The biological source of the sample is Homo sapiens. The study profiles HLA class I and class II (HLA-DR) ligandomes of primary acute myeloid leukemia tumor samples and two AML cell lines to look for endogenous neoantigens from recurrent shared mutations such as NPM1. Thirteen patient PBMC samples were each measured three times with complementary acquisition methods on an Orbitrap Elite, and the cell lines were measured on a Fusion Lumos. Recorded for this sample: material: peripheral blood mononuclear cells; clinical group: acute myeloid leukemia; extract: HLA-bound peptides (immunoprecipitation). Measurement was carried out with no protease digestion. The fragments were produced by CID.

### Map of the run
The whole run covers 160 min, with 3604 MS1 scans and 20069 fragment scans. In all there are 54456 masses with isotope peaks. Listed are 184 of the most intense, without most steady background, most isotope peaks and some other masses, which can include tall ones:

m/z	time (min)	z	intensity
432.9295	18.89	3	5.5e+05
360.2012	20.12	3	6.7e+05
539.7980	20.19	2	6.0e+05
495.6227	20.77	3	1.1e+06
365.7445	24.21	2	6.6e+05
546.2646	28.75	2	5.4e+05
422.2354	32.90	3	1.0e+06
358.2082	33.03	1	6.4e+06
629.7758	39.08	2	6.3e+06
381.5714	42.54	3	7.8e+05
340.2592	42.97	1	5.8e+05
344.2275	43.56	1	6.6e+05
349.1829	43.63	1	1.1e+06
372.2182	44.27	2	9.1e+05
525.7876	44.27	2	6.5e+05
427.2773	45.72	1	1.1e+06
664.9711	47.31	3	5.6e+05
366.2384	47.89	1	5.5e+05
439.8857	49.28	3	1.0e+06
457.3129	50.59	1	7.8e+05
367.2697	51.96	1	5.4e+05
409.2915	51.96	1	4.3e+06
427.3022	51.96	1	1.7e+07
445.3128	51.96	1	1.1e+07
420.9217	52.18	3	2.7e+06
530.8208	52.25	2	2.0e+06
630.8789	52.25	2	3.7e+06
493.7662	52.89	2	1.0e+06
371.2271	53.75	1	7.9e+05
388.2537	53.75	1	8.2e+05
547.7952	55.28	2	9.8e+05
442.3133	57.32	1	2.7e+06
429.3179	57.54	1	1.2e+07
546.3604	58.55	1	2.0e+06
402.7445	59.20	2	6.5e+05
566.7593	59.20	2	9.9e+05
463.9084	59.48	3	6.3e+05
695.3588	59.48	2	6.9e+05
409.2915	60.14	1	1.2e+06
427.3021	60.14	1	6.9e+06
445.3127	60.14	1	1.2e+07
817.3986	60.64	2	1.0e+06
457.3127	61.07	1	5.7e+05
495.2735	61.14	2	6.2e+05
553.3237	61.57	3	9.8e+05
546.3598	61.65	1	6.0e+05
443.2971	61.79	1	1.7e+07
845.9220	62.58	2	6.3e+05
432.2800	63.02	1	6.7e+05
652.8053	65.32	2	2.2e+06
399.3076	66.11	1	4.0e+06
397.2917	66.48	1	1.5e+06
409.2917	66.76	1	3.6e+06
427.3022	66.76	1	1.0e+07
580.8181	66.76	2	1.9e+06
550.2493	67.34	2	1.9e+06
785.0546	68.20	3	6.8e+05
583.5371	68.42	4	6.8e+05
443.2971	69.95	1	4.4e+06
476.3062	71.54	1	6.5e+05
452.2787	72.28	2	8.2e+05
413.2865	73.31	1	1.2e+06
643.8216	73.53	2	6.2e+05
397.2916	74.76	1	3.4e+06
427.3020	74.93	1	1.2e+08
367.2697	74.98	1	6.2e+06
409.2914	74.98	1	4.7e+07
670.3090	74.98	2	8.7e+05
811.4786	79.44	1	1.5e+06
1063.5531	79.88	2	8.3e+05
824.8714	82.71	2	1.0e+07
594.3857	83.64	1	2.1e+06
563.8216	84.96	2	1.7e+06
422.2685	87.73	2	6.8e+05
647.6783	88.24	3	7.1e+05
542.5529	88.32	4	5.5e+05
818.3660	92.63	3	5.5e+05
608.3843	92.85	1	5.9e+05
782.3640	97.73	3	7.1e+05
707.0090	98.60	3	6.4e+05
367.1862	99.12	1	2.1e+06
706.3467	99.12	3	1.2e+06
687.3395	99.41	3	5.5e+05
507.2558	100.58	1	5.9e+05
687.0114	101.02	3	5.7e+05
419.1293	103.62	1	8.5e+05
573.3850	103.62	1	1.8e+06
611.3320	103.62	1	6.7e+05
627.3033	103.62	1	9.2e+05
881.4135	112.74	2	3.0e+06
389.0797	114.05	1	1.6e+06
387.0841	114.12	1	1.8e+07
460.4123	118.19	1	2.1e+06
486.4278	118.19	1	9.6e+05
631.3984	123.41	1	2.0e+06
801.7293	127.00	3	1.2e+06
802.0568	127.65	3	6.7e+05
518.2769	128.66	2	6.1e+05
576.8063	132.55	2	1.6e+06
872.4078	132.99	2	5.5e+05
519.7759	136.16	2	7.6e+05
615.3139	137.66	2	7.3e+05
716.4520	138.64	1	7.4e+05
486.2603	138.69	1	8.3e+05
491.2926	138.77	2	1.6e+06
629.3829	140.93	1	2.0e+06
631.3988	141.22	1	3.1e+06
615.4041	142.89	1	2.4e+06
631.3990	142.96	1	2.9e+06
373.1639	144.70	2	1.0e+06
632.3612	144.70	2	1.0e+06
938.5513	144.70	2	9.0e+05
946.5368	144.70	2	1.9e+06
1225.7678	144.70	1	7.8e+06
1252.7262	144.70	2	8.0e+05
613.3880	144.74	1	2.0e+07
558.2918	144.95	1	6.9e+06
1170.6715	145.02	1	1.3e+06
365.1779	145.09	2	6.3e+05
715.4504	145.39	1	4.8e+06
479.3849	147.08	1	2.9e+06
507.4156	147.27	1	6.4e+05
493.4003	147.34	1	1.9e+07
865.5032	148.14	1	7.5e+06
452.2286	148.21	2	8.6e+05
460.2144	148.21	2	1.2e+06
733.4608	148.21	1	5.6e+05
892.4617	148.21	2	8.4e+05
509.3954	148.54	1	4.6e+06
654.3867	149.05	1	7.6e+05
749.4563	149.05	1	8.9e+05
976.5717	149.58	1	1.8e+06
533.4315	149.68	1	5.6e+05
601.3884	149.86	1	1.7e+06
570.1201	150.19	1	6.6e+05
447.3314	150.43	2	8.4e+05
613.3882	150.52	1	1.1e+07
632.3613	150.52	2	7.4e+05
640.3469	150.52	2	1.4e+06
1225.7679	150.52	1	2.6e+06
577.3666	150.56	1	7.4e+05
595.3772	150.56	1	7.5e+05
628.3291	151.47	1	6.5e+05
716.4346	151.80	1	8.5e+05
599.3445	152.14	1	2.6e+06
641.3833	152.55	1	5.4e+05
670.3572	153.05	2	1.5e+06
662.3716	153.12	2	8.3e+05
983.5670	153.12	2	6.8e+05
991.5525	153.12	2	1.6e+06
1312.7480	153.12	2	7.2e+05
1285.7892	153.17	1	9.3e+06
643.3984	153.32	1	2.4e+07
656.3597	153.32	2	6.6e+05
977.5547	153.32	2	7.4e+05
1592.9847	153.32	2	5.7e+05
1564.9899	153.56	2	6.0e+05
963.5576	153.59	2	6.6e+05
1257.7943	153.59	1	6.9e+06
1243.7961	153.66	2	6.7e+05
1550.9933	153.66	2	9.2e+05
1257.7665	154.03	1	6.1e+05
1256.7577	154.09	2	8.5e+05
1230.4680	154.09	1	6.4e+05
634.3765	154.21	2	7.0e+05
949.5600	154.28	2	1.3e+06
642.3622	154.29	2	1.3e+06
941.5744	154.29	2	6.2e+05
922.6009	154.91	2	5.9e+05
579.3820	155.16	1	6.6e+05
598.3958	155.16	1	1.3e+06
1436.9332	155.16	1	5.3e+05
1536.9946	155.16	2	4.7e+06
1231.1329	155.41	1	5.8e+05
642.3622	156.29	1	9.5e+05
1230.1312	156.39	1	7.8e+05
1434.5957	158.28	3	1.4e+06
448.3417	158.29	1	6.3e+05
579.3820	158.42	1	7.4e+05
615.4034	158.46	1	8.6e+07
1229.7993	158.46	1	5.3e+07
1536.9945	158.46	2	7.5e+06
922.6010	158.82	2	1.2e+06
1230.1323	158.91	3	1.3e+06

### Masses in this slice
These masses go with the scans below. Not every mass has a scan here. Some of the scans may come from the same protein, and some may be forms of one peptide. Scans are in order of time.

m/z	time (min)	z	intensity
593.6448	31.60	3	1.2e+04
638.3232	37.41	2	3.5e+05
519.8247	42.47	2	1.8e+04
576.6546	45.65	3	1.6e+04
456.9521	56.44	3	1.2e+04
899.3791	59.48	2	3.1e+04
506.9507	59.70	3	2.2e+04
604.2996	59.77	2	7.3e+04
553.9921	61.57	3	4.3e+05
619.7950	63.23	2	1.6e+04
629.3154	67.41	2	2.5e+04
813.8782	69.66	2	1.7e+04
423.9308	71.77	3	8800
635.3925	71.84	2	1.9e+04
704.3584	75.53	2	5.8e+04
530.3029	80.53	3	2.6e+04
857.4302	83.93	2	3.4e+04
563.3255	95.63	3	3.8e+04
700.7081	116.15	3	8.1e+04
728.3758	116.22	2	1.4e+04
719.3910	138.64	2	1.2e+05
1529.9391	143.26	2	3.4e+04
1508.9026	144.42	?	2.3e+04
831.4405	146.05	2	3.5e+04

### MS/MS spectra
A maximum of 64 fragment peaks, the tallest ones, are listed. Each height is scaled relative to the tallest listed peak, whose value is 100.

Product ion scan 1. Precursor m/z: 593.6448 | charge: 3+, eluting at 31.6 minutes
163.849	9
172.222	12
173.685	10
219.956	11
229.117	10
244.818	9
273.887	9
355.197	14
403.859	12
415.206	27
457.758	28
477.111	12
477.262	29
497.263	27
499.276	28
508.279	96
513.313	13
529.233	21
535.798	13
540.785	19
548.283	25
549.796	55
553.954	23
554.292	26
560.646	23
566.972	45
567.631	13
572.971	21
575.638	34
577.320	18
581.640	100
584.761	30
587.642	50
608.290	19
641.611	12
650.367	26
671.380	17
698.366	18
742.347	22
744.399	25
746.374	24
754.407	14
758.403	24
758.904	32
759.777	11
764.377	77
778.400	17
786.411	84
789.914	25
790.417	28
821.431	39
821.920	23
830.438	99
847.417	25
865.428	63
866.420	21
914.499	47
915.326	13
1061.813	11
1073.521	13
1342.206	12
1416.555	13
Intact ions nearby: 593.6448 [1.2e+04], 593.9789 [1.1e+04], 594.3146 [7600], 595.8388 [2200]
Marked peaks: {"608.290": "y6", "764.377": "y8", "865.428": "y9", "497.263": "y10(2+)", "513.313": "b5", "671.380": "b7", "786.411": "b8", "914.499": "b9", "457.758": "b9(2+)", "508.279": "b10(2+)", "650.367": "b13(2+)", "758.403": "b15(2+)", "830.438": "b17(2+)", "746.374": "y8-18", "847.417": "y9-18", "499.276": "b10-18(2+)", "577.320": "b12-18(2+)", "778.400": "b16-17(2+)", "821.431": "b17-18(2+)", "821.920": "b17-17(2+)", "587.642": "p-18(3+)", "758.904": "b15(2+)+i"}
Putative peptide: GLSRVGTDKTGVKSEGST (high)

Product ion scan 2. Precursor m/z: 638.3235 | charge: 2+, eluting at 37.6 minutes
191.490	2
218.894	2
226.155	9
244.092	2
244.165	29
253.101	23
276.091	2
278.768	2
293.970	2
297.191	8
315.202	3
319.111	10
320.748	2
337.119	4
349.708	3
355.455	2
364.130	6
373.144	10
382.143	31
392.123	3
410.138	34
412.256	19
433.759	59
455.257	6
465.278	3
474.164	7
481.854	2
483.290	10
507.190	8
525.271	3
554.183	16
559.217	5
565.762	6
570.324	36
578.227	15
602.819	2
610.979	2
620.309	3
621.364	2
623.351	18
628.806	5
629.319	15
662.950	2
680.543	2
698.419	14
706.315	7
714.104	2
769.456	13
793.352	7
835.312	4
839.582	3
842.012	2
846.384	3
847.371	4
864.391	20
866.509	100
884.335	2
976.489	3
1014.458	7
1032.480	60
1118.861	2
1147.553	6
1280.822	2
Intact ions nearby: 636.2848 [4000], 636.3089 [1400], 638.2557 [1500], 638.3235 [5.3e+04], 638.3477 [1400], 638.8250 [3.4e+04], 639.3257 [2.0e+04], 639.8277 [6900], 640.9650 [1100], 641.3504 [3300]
Marked peaks: {"507.190": "y4", "578.227": "y5", "706.315": "y6", "793.352": "y7", "1147.553": "y10", "483.290": "b4", "570.324": "b5", "698.419": "b6", "349.708": "b6(2+)", "769.456": "b7", "565.762": "y10-17(2+)", "465.278": "b4-18", "629.319": "p-18(2+)"}
Putative peptide: KKEPSKAETEE (medium) or KKPESKAETEE (very low)
The peaks leave doubt about the order of one residue pair.

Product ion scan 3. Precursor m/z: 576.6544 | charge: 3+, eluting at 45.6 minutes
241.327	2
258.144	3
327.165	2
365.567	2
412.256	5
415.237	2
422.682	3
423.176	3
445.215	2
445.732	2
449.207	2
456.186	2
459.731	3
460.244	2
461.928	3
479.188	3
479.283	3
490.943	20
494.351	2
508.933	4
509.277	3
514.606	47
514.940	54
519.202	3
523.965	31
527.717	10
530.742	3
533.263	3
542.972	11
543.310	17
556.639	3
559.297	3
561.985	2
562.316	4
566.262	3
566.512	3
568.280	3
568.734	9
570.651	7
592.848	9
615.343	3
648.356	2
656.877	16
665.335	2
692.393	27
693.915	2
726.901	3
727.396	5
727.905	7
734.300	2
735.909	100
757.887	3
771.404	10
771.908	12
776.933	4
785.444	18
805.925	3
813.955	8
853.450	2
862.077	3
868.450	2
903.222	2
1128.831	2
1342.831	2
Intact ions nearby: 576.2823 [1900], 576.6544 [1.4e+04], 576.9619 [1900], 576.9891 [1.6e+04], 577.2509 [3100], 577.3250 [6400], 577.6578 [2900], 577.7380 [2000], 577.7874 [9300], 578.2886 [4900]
Marked peaks: {"415.237": "y7(2+)", "479.283": "y8(2+)", "543.310": "y9(2+)", "592.848": "y10(2+)", "656.877": "y11(2+)", "692.393": "y12(2+)", "735.909": "y13(2+)", "490.943": "y13(3+)", "785.444": "y14(2+)", "523.965": "y14(3+)", "813.955": "y15(2+)", "542.972": "y15(3+)", "258.144": "b3", "771.404": "b8", "648.356": "y11-17(2+)", "726.901": "y13-18(2+)", "727.396": "y13-17(2+)", "776.933": "y14-17(2+)", "327.165": "b4-18", "570.651": "p-18(3+)"}
Putative peptide: TGVSAQVQKQRARELG (high)

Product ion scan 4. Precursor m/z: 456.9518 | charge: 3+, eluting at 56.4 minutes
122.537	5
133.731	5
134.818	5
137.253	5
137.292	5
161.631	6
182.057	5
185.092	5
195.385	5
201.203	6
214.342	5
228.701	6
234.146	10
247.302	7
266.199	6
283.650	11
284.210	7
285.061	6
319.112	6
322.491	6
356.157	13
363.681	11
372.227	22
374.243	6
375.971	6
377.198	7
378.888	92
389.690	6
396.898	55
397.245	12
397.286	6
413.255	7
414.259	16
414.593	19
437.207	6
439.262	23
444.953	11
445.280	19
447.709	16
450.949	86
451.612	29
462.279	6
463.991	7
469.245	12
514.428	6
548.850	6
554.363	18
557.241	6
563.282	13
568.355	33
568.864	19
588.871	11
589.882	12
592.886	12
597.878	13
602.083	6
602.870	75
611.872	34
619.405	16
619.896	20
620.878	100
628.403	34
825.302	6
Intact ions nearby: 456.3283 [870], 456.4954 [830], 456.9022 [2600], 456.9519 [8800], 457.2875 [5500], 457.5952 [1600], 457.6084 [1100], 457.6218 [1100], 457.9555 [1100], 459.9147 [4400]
Marked peaks: {"234.146": "y2", "592.886": "y10(2+)", "628.403": "y11(2+)", "185.092": "b2", "469.245": "b4", "462.279": "b8(2+)", "568.355": "b10(2+)", "611.872": "b11(2+)", "619.405": "y11-18(2+)", "619.896": "y11-17(2+)", "602.870": "b11-18(2+)", "450.949": "p-18(3+)"}
Putative peptide: [Acetyl]-AAQRLGKRVLSK (low)

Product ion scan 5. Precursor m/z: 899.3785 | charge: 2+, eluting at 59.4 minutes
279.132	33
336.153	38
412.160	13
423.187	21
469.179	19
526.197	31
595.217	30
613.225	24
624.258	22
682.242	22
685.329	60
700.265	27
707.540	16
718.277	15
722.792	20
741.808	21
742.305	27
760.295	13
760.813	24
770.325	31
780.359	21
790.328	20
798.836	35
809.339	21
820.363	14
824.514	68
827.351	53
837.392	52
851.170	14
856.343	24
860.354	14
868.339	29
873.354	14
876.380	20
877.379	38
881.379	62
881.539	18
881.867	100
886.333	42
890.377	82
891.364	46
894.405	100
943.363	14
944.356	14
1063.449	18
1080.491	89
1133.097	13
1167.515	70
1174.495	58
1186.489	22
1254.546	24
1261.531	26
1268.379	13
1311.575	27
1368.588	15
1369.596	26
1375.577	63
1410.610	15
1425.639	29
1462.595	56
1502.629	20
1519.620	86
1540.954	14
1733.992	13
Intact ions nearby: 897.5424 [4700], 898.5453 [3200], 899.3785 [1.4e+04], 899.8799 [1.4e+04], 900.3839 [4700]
Marked peaks: {"279.132": "y2", "336.153": "y3", "423.187": "y4", "624.258": "y6", "780.359": "y7", "837.392": "y8", "894.405": "y9", "1080.491": "y10", "1167.515": "y11", "1254.546": "y12", "1311.575": "y13", "1368.588": "y14", "1425.639": "y15", "741.808": "y16(2+)", "770.325": "y17(2+)", "798.836": "y18(2+)", "827.351": "y19(2+)", "718.277": "b11", "1174.495": "b15", "1261.531": "b16", "1375.577": "b17", "1462.595": "b18", "1519.620": "b19", "820.363": "y8-17", "876.380": "y9-18", "877.379": "y9-17", "1063.449": "y10-17", "790.328": "y18-17(2+)", "412.160": "b7-18", "469.179": "b8-18", "526.197": "b9-18", "613.225": "b10-18", "700.265": "b11-18", "886.333": "b12-18", "943.363": "b13-18", "722.792": "b18-18(2+)", "1502.629": "b19-17", "890.377": "p-18(2+)", "742.305": "y16(2+)+i"}
Putative peptide: SGGGGGGGGSSWGGRSNSGPY (high)

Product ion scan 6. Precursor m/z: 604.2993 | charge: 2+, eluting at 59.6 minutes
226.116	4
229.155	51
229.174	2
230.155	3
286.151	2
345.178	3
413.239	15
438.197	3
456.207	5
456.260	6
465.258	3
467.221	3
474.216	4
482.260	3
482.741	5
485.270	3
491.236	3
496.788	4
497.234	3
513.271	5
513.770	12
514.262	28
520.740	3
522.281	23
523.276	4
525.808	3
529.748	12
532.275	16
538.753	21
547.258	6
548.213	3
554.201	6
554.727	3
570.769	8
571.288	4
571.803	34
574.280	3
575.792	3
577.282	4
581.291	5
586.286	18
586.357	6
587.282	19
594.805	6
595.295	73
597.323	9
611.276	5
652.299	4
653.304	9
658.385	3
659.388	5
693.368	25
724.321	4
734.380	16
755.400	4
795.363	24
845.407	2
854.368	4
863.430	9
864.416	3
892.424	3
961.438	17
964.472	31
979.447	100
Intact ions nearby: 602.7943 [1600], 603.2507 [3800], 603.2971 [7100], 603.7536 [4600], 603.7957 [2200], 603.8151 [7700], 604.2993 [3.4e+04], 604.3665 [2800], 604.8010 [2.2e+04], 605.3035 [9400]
Marked peaks: {"229.155": "y2", "413.239": "y4", "597.323": "y6", "734.380": "y7", "863.430": "y8", "964.472": "y9", "482.741": "y9(2+)", "532.275": "y10(2+)", "575.792": "y11(2+)", "345.178": "b4", "474.216": "b5", "611.276": "b6", "795.363": "b8", "892.424": "b9", "979.447": "b10", "538.753": "b11(2+)", "482.260": "y5-18", "845.407": "y8-18", "523.276": "y10-18(2+)", "226.116": "b3-18", "456.207": "b5-18", "961.438": "b10-18", "529.748": "b11-18(2+)", "864.416": "a9", "595.295": "p-18(2+)", "467.221": "internal VTEH"}
Putative peptide: GSVTEHPSPSPL (high)

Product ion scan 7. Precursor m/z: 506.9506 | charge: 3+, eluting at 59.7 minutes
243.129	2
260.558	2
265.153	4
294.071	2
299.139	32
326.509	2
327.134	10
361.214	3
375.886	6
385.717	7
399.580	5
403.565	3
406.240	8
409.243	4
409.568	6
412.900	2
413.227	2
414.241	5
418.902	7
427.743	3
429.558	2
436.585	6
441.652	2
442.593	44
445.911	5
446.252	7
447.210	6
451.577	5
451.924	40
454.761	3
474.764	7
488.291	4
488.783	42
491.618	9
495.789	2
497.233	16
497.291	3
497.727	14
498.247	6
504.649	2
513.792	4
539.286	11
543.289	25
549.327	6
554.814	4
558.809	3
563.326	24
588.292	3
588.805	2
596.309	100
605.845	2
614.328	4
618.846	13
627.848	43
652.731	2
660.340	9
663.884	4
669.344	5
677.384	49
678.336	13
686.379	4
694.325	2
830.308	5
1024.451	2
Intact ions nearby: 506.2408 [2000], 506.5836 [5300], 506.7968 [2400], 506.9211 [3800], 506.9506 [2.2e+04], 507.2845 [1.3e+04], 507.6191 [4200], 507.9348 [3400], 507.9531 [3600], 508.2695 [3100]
Marked peaks: {"265.153": "y2", "488.783": "y8(2+)", "414.241": "b4", "543.289": "b5", "614.328": "b6", "385.717": "b7(2+)", "513.792": "b9(2+)", "563.326": "b10(2+)", "627.848": "b11(2+)", "677.384": "b12(2+)", "596.309": "b6-18", "554.814": "b10-17(2+)", "618.846": "b11-18(2+)"}
Putative peptide: RLSGEARKQVEVF (high)

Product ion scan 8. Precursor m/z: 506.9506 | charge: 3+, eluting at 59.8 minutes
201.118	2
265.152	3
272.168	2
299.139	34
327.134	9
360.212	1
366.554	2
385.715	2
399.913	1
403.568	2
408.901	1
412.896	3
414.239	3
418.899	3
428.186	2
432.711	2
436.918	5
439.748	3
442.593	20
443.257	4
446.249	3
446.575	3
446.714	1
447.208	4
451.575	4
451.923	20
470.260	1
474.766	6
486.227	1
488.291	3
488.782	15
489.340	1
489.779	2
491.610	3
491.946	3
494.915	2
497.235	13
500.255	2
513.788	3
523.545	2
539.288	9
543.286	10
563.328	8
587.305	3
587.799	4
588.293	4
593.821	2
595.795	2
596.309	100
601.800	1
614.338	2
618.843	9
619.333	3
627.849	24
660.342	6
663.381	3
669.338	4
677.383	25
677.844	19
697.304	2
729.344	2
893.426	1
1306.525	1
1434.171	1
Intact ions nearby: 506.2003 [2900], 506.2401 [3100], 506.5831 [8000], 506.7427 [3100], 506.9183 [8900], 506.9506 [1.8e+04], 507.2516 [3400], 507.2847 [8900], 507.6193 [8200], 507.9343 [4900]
The same precursor as scan 7 and at about the same time. Shared peaks include scan 7's b5, b7(2+), b9(2+), b10(2+), b11(2+), b12(2+), y2 and y8(2+).
Marked peaks: {"265.152": "y2", "488.782": "y8(2+)", "414.239": "b4", "543.286": "b5", "385.715": "b7(2+)", "513.788": "b9(2+)", "563.328": "b10(2+)", "627.849": "b11(2+)", "677.383": "b12(2+)", "596.309": "b6-18", "618.843": "b11-18(2+)", "619.333": "b11-17(2+)"}
Putative peptide: RLSGEARKQVEVF (high)

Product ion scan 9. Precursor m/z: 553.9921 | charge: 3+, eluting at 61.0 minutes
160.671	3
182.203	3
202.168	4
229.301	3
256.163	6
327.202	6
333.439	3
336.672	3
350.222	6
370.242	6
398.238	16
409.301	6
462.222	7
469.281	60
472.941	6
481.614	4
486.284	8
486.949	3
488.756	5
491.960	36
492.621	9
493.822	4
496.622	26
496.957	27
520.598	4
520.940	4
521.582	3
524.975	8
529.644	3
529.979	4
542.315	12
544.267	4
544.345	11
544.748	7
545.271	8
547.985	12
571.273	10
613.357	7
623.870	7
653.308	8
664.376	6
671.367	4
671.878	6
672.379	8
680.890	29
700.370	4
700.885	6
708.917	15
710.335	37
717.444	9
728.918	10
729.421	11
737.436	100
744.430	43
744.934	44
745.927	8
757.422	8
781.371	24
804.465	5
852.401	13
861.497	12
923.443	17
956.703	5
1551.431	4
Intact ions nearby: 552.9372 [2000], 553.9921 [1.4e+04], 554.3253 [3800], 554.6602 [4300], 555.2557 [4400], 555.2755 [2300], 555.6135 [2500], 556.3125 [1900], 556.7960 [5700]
Marked peaks: {"717.444": "y7", "861.497": "y9", "623.870": "y12(2+)", "680.890": "y13(2+)", "737.436": "y14(2+)", "524.975": "y15(3+)", "671.367": "b6", "700.885": "b14(2+)", "757.422": "b15(2+)", "350.222": "y7-18(2+)", "671.878": "y13-18(2+)", "672.379": "y13-17(2+)", "728.918": "y14-17(2+)", "547.985": "p-18(3+)", "327.202": "internal VLN", "729.421": "y14-17(2+)+i"}
Putative peptide: SVLNKEKGSSASLVLK (high)

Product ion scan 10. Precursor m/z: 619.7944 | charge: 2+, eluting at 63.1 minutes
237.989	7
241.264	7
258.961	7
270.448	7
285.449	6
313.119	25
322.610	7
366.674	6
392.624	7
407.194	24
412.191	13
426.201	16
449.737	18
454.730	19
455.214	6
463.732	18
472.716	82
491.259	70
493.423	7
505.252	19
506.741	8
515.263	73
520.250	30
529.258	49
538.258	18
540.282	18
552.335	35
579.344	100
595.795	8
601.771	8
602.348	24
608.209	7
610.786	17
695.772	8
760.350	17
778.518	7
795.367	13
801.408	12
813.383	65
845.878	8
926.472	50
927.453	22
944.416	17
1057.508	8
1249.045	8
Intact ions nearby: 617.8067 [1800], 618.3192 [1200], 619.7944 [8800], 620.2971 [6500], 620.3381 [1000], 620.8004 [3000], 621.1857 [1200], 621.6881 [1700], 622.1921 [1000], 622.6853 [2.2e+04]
Marked peaks: {"313.119": "y2", "426.201": "y3", "412.191": "b4", "540.282": "b5", "813.383": "b8", "407.194": "b8(2+)", "926.472": "b9", "463.732": "b9(2+)", "1057.508": "b10", "529.258": "b10(2+)", "795.367": "b8-18", "454.730": "b9-18(2+)", "455.214": "b9-17(2+)", "520.250": "b10-18(2+)", "610.786": "p-18(2+)"}
Putative peptide: [Gln->pyro-Glu]-QSGRKGTDIMY (high)

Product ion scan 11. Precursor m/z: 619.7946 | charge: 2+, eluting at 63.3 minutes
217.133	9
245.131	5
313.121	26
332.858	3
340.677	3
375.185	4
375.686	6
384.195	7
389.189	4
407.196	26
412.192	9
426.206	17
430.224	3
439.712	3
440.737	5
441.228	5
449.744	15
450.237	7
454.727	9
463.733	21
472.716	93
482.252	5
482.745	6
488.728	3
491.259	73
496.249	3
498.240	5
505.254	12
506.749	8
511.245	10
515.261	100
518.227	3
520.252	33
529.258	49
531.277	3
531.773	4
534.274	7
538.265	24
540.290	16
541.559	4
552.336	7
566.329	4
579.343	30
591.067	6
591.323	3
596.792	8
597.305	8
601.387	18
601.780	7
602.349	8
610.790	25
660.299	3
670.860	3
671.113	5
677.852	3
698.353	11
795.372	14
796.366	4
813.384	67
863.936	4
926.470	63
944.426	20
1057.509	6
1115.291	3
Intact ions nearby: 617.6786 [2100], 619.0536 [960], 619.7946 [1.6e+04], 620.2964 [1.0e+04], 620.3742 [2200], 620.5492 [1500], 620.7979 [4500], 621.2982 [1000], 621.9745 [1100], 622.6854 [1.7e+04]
Same precursor as scan 10 and at about the same time. The peaks in common include scan 10's b8, b8(2+), b9, b9(2+), b10, b10(2+), y2 and y3.
Marked peaks: {"313.121": "y2", "426.206": "y3", "412.192": "b4", "540.290": "b5", "597.305": "b6", "698.353": "b7", "813.384": "b8", "407.196": "b8(2+)", "926.470": "b9", "463.733": "b9(2+)", "1057.509": "b10", "529.258": "b10(2+)", "340.677": "b7-18(2+)", "795.372": "b8-18", "520.252": "b10-18(2+)", "610.790": "p-18(2+)", "245.131": "internal IM"}
Putative peptide: [Gln->pyro-Glu]-QSGRKGTDIMY (high)

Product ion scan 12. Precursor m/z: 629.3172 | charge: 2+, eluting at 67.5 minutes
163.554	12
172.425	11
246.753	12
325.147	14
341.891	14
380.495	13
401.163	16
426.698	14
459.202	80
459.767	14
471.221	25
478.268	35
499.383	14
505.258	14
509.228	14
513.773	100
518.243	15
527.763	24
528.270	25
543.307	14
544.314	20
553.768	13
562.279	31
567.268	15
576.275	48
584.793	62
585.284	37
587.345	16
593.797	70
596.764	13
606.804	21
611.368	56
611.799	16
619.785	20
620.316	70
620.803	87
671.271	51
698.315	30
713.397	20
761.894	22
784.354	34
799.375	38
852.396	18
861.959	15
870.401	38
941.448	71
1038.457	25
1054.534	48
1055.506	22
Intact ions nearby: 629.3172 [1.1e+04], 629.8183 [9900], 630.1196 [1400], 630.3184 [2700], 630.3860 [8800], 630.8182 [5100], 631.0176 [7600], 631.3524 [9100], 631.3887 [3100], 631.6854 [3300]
Marked peaks: {"587.345": "y6", "478.268": "y9(2+)", "459.202": "b3", "671.271": "b5", "799.375": "b6", "870.401": "b7", "941.448": "b8", "471.221": "b8(2+)", "1054.534": "b9", "527.763": "b9(2+)", "584.793": "b10(2+)", "852.396": "b7-18", "426.698": "b7-18(2+)", "576.275": "b10-17(2+)", "620.316": "p-18(2+)", "620.803": "p-17(2+)", "528.270": "b9(2+)+i"}
Putative peptide: [Acetyl]-MERPDKAALNA (high)

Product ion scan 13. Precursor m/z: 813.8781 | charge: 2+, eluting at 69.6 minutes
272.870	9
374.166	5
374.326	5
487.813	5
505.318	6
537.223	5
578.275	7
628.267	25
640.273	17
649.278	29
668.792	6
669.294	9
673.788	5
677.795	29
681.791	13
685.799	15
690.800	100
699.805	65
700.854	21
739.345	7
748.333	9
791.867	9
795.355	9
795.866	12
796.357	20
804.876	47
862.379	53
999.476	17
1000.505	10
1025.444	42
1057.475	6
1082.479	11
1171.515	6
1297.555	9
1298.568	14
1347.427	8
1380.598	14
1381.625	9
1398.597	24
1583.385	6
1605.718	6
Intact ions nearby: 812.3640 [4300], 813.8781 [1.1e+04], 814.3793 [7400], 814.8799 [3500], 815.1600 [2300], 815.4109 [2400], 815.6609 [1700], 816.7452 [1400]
Marked peaks: {"999.476": "y9", "700.854": "y13(2+)", "628.267": "b6", "862.379": "b8", "1025.444": "b9", "1082.479": "b10", "1297.555": "b12", "649.278": "b12(2+)", "1398.597": "b13", "699.805": "b13(2+)", "748.333": "b14(2+)", "640.273": "b12-18(2+)", "1380.598": "b13-18", "690.800": "b13-18(2+)", "804.876": "p-18(2+)", "374.166": "internal GSQT", "1298.568": "b12+i"}
Putative peptide: [Gln->pyro-Glu]-QDGSRTPHYGSQTPL (high)

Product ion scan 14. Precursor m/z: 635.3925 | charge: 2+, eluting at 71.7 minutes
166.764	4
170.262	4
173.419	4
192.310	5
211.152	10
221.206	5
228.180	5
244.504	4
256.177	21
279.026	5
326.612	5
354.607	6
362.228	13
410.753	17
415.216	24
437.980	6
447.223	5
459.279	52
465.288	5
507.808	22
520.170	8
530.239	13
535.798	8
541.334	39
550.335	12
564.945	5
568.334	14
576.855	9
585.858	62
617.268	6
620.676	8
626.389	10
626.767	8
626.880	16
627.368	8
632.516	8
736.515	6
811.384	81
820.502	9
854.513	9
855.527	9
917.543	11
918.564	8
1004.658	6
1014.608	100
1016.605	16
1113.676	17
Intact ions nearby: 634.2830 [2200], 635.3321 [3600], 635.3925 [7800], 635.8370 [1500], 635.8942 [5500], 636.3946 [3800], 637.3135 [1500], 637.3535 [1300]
Marked peaks: {"626.389": "y6", "362.228": "y7(2+)", "820.502": "y8", "410.753": "y8(2+)", "917.543": "y9", "459.279": "y9(2+)", "1014.608": "y10", "507.808": "y10(2+)", "1113.676": "y11", "256.177": "b2", "854.513": "b8", "541.334": "b10(2+)", "576.855": "b11(2+)", "627.368": "b6-17", "568.334": "b11-17(2+)", "228.180": "a2", "626.880": "p-17(2+)"}
Putative peptide: RVPPPPPIARAV (high)

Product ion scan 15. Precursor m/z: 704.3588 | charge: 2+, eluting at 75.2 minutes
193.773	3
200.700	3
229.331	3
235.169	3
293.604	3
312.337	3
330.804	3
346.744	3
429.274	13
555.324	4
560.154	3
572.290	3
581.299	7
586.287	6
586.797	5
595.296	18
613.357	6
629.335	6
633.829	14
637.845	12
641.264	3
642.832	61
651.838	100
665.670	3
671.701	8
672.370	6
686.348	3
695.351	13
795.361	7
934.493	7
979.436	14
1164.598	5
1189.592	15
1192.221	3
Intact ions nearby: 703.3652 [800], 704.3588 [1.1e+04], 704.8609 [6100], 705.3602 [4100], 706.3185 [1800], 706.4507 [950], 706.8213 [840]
Relative to scan 6, this peptide measures about 200.12 Da heavier. The peaks in common include scan 6's b8 and b10. Moved by the same mass: that scan's y2 to 429.274 (y4 here), y4 to 613.357 (y6 here), y7 to 934.493 (y9 here), y9 to 1164.598 (y11 here).
Marked peaks: {"429.274": "y4", "613.357": "y6", "934.493": "y9", "1164.598": "y11", "795.361": "b8", "979.436": "b10", "1189.592": "b12", "595.296": "b12(2+)", "651.838": "b13(2+)", "586.287": "b12-18(2+)", "642.832": "b13-18(2+)", "695.351": "p-18(2+)"}
Putative peptide: GSVTEHPSPSPLLS (fairly high)

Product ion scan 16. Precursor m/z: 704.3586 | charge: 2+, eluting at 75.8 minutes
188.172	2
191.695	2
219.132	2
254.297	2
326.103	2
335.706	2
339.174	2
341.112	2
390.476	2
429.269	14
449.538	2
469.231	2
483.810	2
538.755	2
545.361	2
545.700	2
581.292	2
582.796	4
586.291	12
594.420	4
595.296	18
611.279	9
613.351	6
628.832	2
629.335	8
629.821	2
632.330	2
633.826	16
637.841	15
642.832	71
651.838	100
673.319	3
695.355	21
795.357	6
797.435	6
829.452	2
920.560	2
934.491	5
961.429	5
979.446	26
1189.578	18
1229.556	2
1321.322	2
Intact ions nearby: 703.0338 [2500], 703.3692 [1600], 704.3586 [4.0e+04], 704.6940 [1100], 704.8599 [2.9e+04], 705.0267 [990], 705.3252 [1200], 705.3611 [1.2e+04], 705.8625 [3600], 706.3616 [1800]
Same precursor as scan 15. Shared peaks include that scan's b8, b10, b12, b12(2+), b13(2+), y4, y6 and y9.
Marked peaks: {"219.132": "y2", "429.269": "y4", "613.351": "y6", "797.435": "y8", "934.491": "y9", "582.796": "y11(2+)", "632.330": "y12(2+)", "611.279": "b6", "795.357": "b8", "979.446": "b10", "538.755": "b11(2+)", "1189.578": "b12", "595.296": "b12(2+)", "651.838": "b13(2+)", "961.429": "b10-18", "586.291": "b12-18(2+)", "642.832": "b13-18(2+)", "695.355": "p-18(2+)"}
Putative peptide: GSVTEHPSPSPLLS (high)

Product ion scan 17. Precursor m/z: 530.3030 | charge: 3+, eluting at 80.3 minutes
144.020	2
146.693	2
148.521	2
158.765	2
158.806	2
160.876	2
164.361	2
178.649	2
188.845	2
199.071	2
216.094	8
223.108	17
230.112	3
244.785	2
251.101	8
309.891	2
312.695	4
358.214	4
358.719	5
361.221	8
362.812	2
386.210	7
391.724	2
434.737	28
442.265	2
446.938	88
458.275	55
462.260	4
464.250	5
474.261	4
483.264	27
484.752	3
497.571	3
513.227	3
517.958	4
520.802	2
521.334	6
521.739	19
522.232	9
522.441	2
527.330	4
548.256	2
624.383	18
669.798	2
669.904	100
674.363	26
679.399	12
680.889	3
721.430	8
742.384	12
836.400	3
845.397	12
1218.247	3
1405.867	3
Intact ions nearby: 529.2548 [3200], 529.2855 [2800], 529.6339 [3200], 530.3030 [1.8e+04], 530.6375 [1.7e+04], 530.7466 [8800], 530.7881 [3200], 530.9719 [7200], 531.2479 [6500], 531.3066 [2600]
Marked peaks: {"527.330": "y5", "624.383": "y6", "312.695": "y6(2+)", "721.430": "y7", "361.221": "y7(2+)", "458.275": "y9(2+)", "669.904": "y13(2+)", "446.938": "y13(3+)", "251.101": "b2", "674.363": "b6", "386.210": "b7(2+)", "434.737": "b8(2+)", "483.264": "b9(2+)", "474.261": "b9-18(2+)", "223.108": "a2"}
Putative peptide: SYPARVPPPPPIARA (fairly high)

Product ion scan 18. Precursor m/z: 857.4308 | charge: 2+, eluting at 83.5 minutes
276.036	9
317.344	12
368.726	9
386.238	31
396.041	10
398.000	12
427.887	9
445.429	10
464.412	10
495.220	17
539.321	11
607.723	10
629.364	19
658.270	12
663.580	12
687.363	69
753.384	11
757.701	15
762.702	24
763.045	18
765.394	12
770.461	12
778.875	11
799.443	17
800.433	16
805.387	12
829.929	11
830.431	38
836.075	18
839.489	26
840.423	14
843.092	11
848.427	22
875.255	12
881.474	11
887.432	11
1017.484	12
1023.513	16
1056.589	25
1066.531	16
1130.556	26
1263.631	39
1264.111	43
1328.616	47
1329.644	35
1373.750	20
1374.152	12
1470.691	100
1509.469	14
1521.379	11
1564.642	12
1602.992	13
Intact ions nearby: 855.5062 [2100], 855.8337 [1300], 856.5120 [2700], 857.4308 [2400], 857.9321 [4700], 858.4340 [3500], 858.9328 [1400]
Marked peaks: {"386.238": "y4", "770.461": "y7", "1056.589": "y10", "687.363": "y13(2+)", "495.220": "b5", "1328.616": "b12", "1470.691": "b14", "848.427": "p-18(2+)"}
Putative peptide: [Gln->pyro-Glu]-QTQPGYANTLRDAAPK (fairly high)

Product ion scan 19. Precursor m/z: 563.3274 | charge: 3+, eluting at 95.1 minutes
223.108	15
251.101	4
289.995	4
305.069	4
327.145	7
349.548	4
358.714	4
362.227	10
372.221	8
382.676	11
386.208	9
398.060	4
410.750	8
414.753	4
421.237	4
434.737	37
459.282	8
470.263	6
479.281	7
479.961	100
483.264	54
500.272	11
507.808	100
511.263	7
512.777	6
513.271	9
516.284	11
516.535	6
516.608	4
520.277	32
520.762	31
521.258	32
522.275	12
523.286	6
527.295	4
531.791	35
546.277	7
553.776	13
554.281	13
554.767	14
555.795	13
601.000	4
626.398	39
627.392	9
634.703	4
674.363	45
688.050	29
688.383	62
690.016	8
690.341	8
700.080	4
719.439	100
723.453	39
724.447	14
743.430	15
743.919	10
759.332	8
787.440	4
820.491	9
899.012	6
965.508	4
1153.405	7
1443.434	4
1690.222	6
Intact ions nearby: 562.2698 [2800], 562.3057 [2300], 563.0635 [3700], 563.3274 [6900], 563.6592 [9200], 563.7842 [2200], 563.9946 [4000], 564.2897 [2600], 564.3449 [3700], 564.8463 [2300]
Relative to scan 17, this peptide measures about 99.07 Da heavier. Shared peaks include scan 17's b2, b6, b7(2+), b8(2+) and b9(2+). Shifted by that mass, divided by the ion's charge: that scan's y5 to 626.398 (y6 here), y6 to 723.453 (y7 here), y6(2+) to 362.227 (y7(2+) here), y7 to 820.491 (y8 here), y7(2+) to 410.750 (y8(2+) here).
Marked peaks: {"626.398": "y6", "723.453": "y7", "362.227": "y7(2+)", "820.491": "y8", "410.750": "y8(2+)", "459.282": "y9(2+)", "507.808": "y10(2+)", "719.439": "y14(2+)", "479.961": "y14(3+)", "251.101": "b2", "674.363": "b6", "386.208": "b7(2+)", "434.737": "b8(2+)", "965.508": "b9", "483.264": "b9(2+)", "531.791": "b10(2+)", "223.108": "a2"}
Putative peptide: SYPARVPPPPPIARAV (fairly high)

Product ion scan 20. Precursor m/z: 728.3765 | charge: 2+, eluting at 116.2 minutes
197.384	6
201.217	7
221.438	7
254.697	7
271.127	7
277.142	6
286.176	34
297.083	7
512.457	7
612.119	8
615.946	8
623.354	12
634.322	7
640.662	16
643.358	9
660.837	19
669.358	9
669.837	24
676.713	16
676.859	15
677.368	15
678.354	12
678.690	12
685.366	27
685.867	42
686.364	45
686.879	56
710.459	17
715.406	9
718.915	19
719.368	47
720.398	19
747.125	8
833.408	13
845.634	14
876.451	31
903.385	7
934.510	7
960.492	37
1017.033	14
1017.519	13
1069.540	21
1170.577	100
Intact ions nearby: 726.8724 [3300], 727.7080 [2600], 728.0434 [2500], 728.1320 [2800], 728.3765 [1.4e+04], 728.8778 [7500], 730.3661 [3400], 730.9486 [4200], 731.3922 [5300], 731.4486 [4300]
Marked peaks: {"833.408": "y8", "286.176": "b3", "623.354": "b6", "720.398": "b7", "1069.540": "b10", "1170.577": "b11", "634.322": "b12(2+)", "669.837": "b13(2+)", "660.837": "b13-18(2+)", "719.368": "p-18(2+)"}
Putative peptide: TLASHLPSDFTPAV (high)

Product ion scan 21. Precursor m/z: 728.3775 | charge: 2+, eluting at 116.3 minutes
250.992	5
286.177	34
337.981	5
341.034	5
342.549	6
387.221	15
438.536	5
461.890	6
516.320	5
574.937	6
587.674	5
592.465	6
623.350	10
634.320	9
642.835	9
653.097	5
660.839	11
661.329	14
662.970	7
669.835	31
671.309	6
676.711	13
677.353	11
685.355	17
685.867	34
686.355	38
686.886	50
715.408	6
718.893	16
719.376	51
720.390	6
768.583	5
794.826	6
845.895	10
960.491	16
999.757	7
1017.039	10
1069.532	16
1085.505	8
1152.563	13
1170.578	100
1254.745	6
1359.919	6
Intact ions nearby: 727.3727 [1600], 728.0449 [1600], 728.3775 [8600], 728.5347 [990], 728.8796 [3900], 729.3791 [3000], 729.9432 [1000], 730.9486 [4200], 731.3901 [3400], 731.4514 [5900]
Same precursor as scan 20 and at about the same time. Shared peaks include that scan's b3, b6, b10, b11, b12(2+) and b13(2+).
Marked peaks: {"387.221": "y4", "286.177": "b3", "623.350": "b6", "1069.532": "b10", "1170.578": "b11", "634.320": "b12(2+)", "669.835": "b13(2+)", "1152.563": "b11-18", "660.839": "b13-18(2+)", "719.376": "p-18(2+)"}
Putative peptide: TLASHLPSDFTPAV (high)

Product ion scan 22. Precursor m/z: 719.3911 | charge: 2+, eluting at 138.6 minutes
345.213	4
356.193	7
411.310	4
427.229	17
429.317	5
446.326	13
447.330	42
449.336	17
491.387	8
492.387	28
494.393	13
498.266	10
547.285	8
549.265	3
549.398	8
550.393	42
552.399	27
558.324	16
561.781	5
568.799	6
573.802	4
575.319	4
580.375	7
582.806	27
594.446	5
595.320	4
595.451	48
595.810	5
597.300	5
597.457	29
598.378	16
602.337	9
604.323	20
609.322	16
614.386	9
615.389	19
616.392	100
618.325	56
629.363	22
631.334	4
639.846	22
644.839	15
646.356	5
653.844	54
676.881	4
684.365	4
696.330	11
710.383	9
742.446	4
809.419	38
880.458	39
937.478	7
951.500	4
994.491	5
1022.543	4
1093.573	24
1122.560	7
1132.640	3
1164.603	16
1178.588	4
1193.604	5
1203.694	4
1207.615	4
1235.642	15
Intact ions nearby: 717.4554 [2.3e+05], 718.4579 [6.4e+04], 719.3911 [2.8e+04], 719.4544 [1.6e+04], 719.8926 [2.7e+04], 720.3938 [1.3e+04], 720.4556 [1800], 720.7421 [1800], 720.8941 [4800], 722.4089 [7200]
Marked peaks: {"345.213": "y4", "558.324": "y7", "629.363": "y8", "742.446": "y9", "1132.640": "y12", "602.337": "y13(2+)", "549.265": "b5", "696.330": "b6", "809.419": "b7", "880.458": "b8", "937.478": "b9", "994.491": "b10", "1093.573": "b11", "547.285": "b11(2+)", "1164.603": "b12", "582.806": "b12(2+)", "1235.642": "b13", "618.325": "b13(2+)", "653.844": "b14(2+)", "573.802": "b12-18(2+)", "609.322": "b13-18(2+)", "644.839": "b14-18(2+)", "710.383": "p-18(2+)"}
Putative peptide: SFAKDFLAGGVAAAI (high)

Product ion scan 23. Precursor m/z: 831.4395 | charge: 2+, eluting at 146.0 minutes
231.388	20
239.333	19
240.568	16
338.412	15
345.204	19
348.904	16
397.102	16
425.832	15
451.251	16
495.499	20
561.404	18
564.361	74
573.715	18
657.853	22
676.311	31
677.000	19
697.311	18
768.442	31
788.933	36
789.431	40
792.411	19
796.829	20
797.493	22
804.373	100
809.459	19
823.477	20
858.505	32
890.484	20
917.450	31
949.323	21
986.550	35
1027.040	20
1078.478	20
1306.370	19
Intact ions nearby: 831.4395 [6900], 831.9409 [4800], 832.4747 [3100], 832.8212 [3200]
Marked peaks: {"676.311": "y6", "804.373": "y7", "917.450": "y8", "858.505": "b7", "986.550": "b8"}
Putative peptide: IYLNQLLQEDSLNV (low)

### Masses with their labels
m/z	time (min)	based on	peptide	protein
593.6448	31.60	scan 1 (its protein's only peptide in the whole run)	GLSRVGTDKTGVKSEGST	DOK1 (rests on one peptide)
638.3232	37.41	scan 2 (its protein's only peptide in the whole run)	KKEPSKAETEE (uncertain)	FAM171B, if the peptide is right (rests on one peptide)
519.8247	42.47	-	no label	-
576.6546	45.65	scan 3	TGVSAQVQKQRARELG	CAPN1
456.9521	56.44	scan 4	[Acetyl]-AAQRLGKRVLSK (uncertain)	PPP1R14A, if the peptide is right
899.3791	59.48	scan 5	SGGGGGGGGSSWGGRSNSGPY	HNRNPA0
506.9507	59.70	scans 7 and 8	RLSGEARKQVEVF	PSME2
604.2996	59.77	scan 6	GSVTEHPSPSPL	HNRNPC
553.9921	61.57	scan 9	SVLNKEKGSSASLVLK	SLC25A3
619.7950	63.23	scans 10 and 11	[Gln->pyro-Glu]-QSGRKGTDIMY	SLC25A5
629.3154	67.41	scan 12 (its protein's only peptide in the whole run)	[Acetyl]-MERPDKAALNA	VMA21 (rests on one peptide)
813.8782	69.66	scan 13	[Gln->pyro-Glu]-QDGSRTPHYGSQTPL	SUPT5H
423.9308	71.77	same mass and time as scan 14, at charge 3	RVPPPPPIARAV	HNRNPC
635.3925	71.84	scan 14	RVPPPPPIARAV	HNRNPC
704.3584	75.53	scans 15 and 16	GSVTEHPSPSPLLS	HNRNPC
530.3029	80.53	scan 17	SYPARVPPPPPIARA	HNRNPC
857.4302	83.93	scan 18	[Gln->pyro-Glu]-QTQPGYANTLRDAAPK	SLC25A3
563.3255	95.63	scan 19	SYPARVPPPPPIARAV	HNRNPC
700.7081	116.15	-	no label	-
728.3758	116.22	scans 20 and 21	TLASHLPSDFTPAV	HBA of Bos taurus (or a close relative), a contaminant
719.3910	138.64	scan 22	SFAKDFLAGGVAAAI	SLC25A5
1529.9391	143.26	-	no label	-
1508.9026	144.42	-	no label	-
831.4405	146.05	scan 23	IYLNQLLQEDSLNV (uncertain)	PSME2, if the peptide is right

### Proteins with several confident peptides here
- Scans 6, 14, 15, 16, 17 and 19: 5 peptides of Heterogeneous nuclear ribonucleoproteins C1/C2 (HNRNPC, P07910). These scans cover residues 106-119 and 138-153 of its 306 residues.
- Scans 9 and 18: 2 peptides of Solute carrier family 25 member 3 (SLC25A3, Q00325). These scans cover residues 191-206 and 289-304 of its 362 residues.
- Scans 10, 11 and 22: 2 peptides of ADP/ATP translocase 2 (SLC25A5, P05141). These scans cover residues 7-21 and 241-251 of its 298 residues.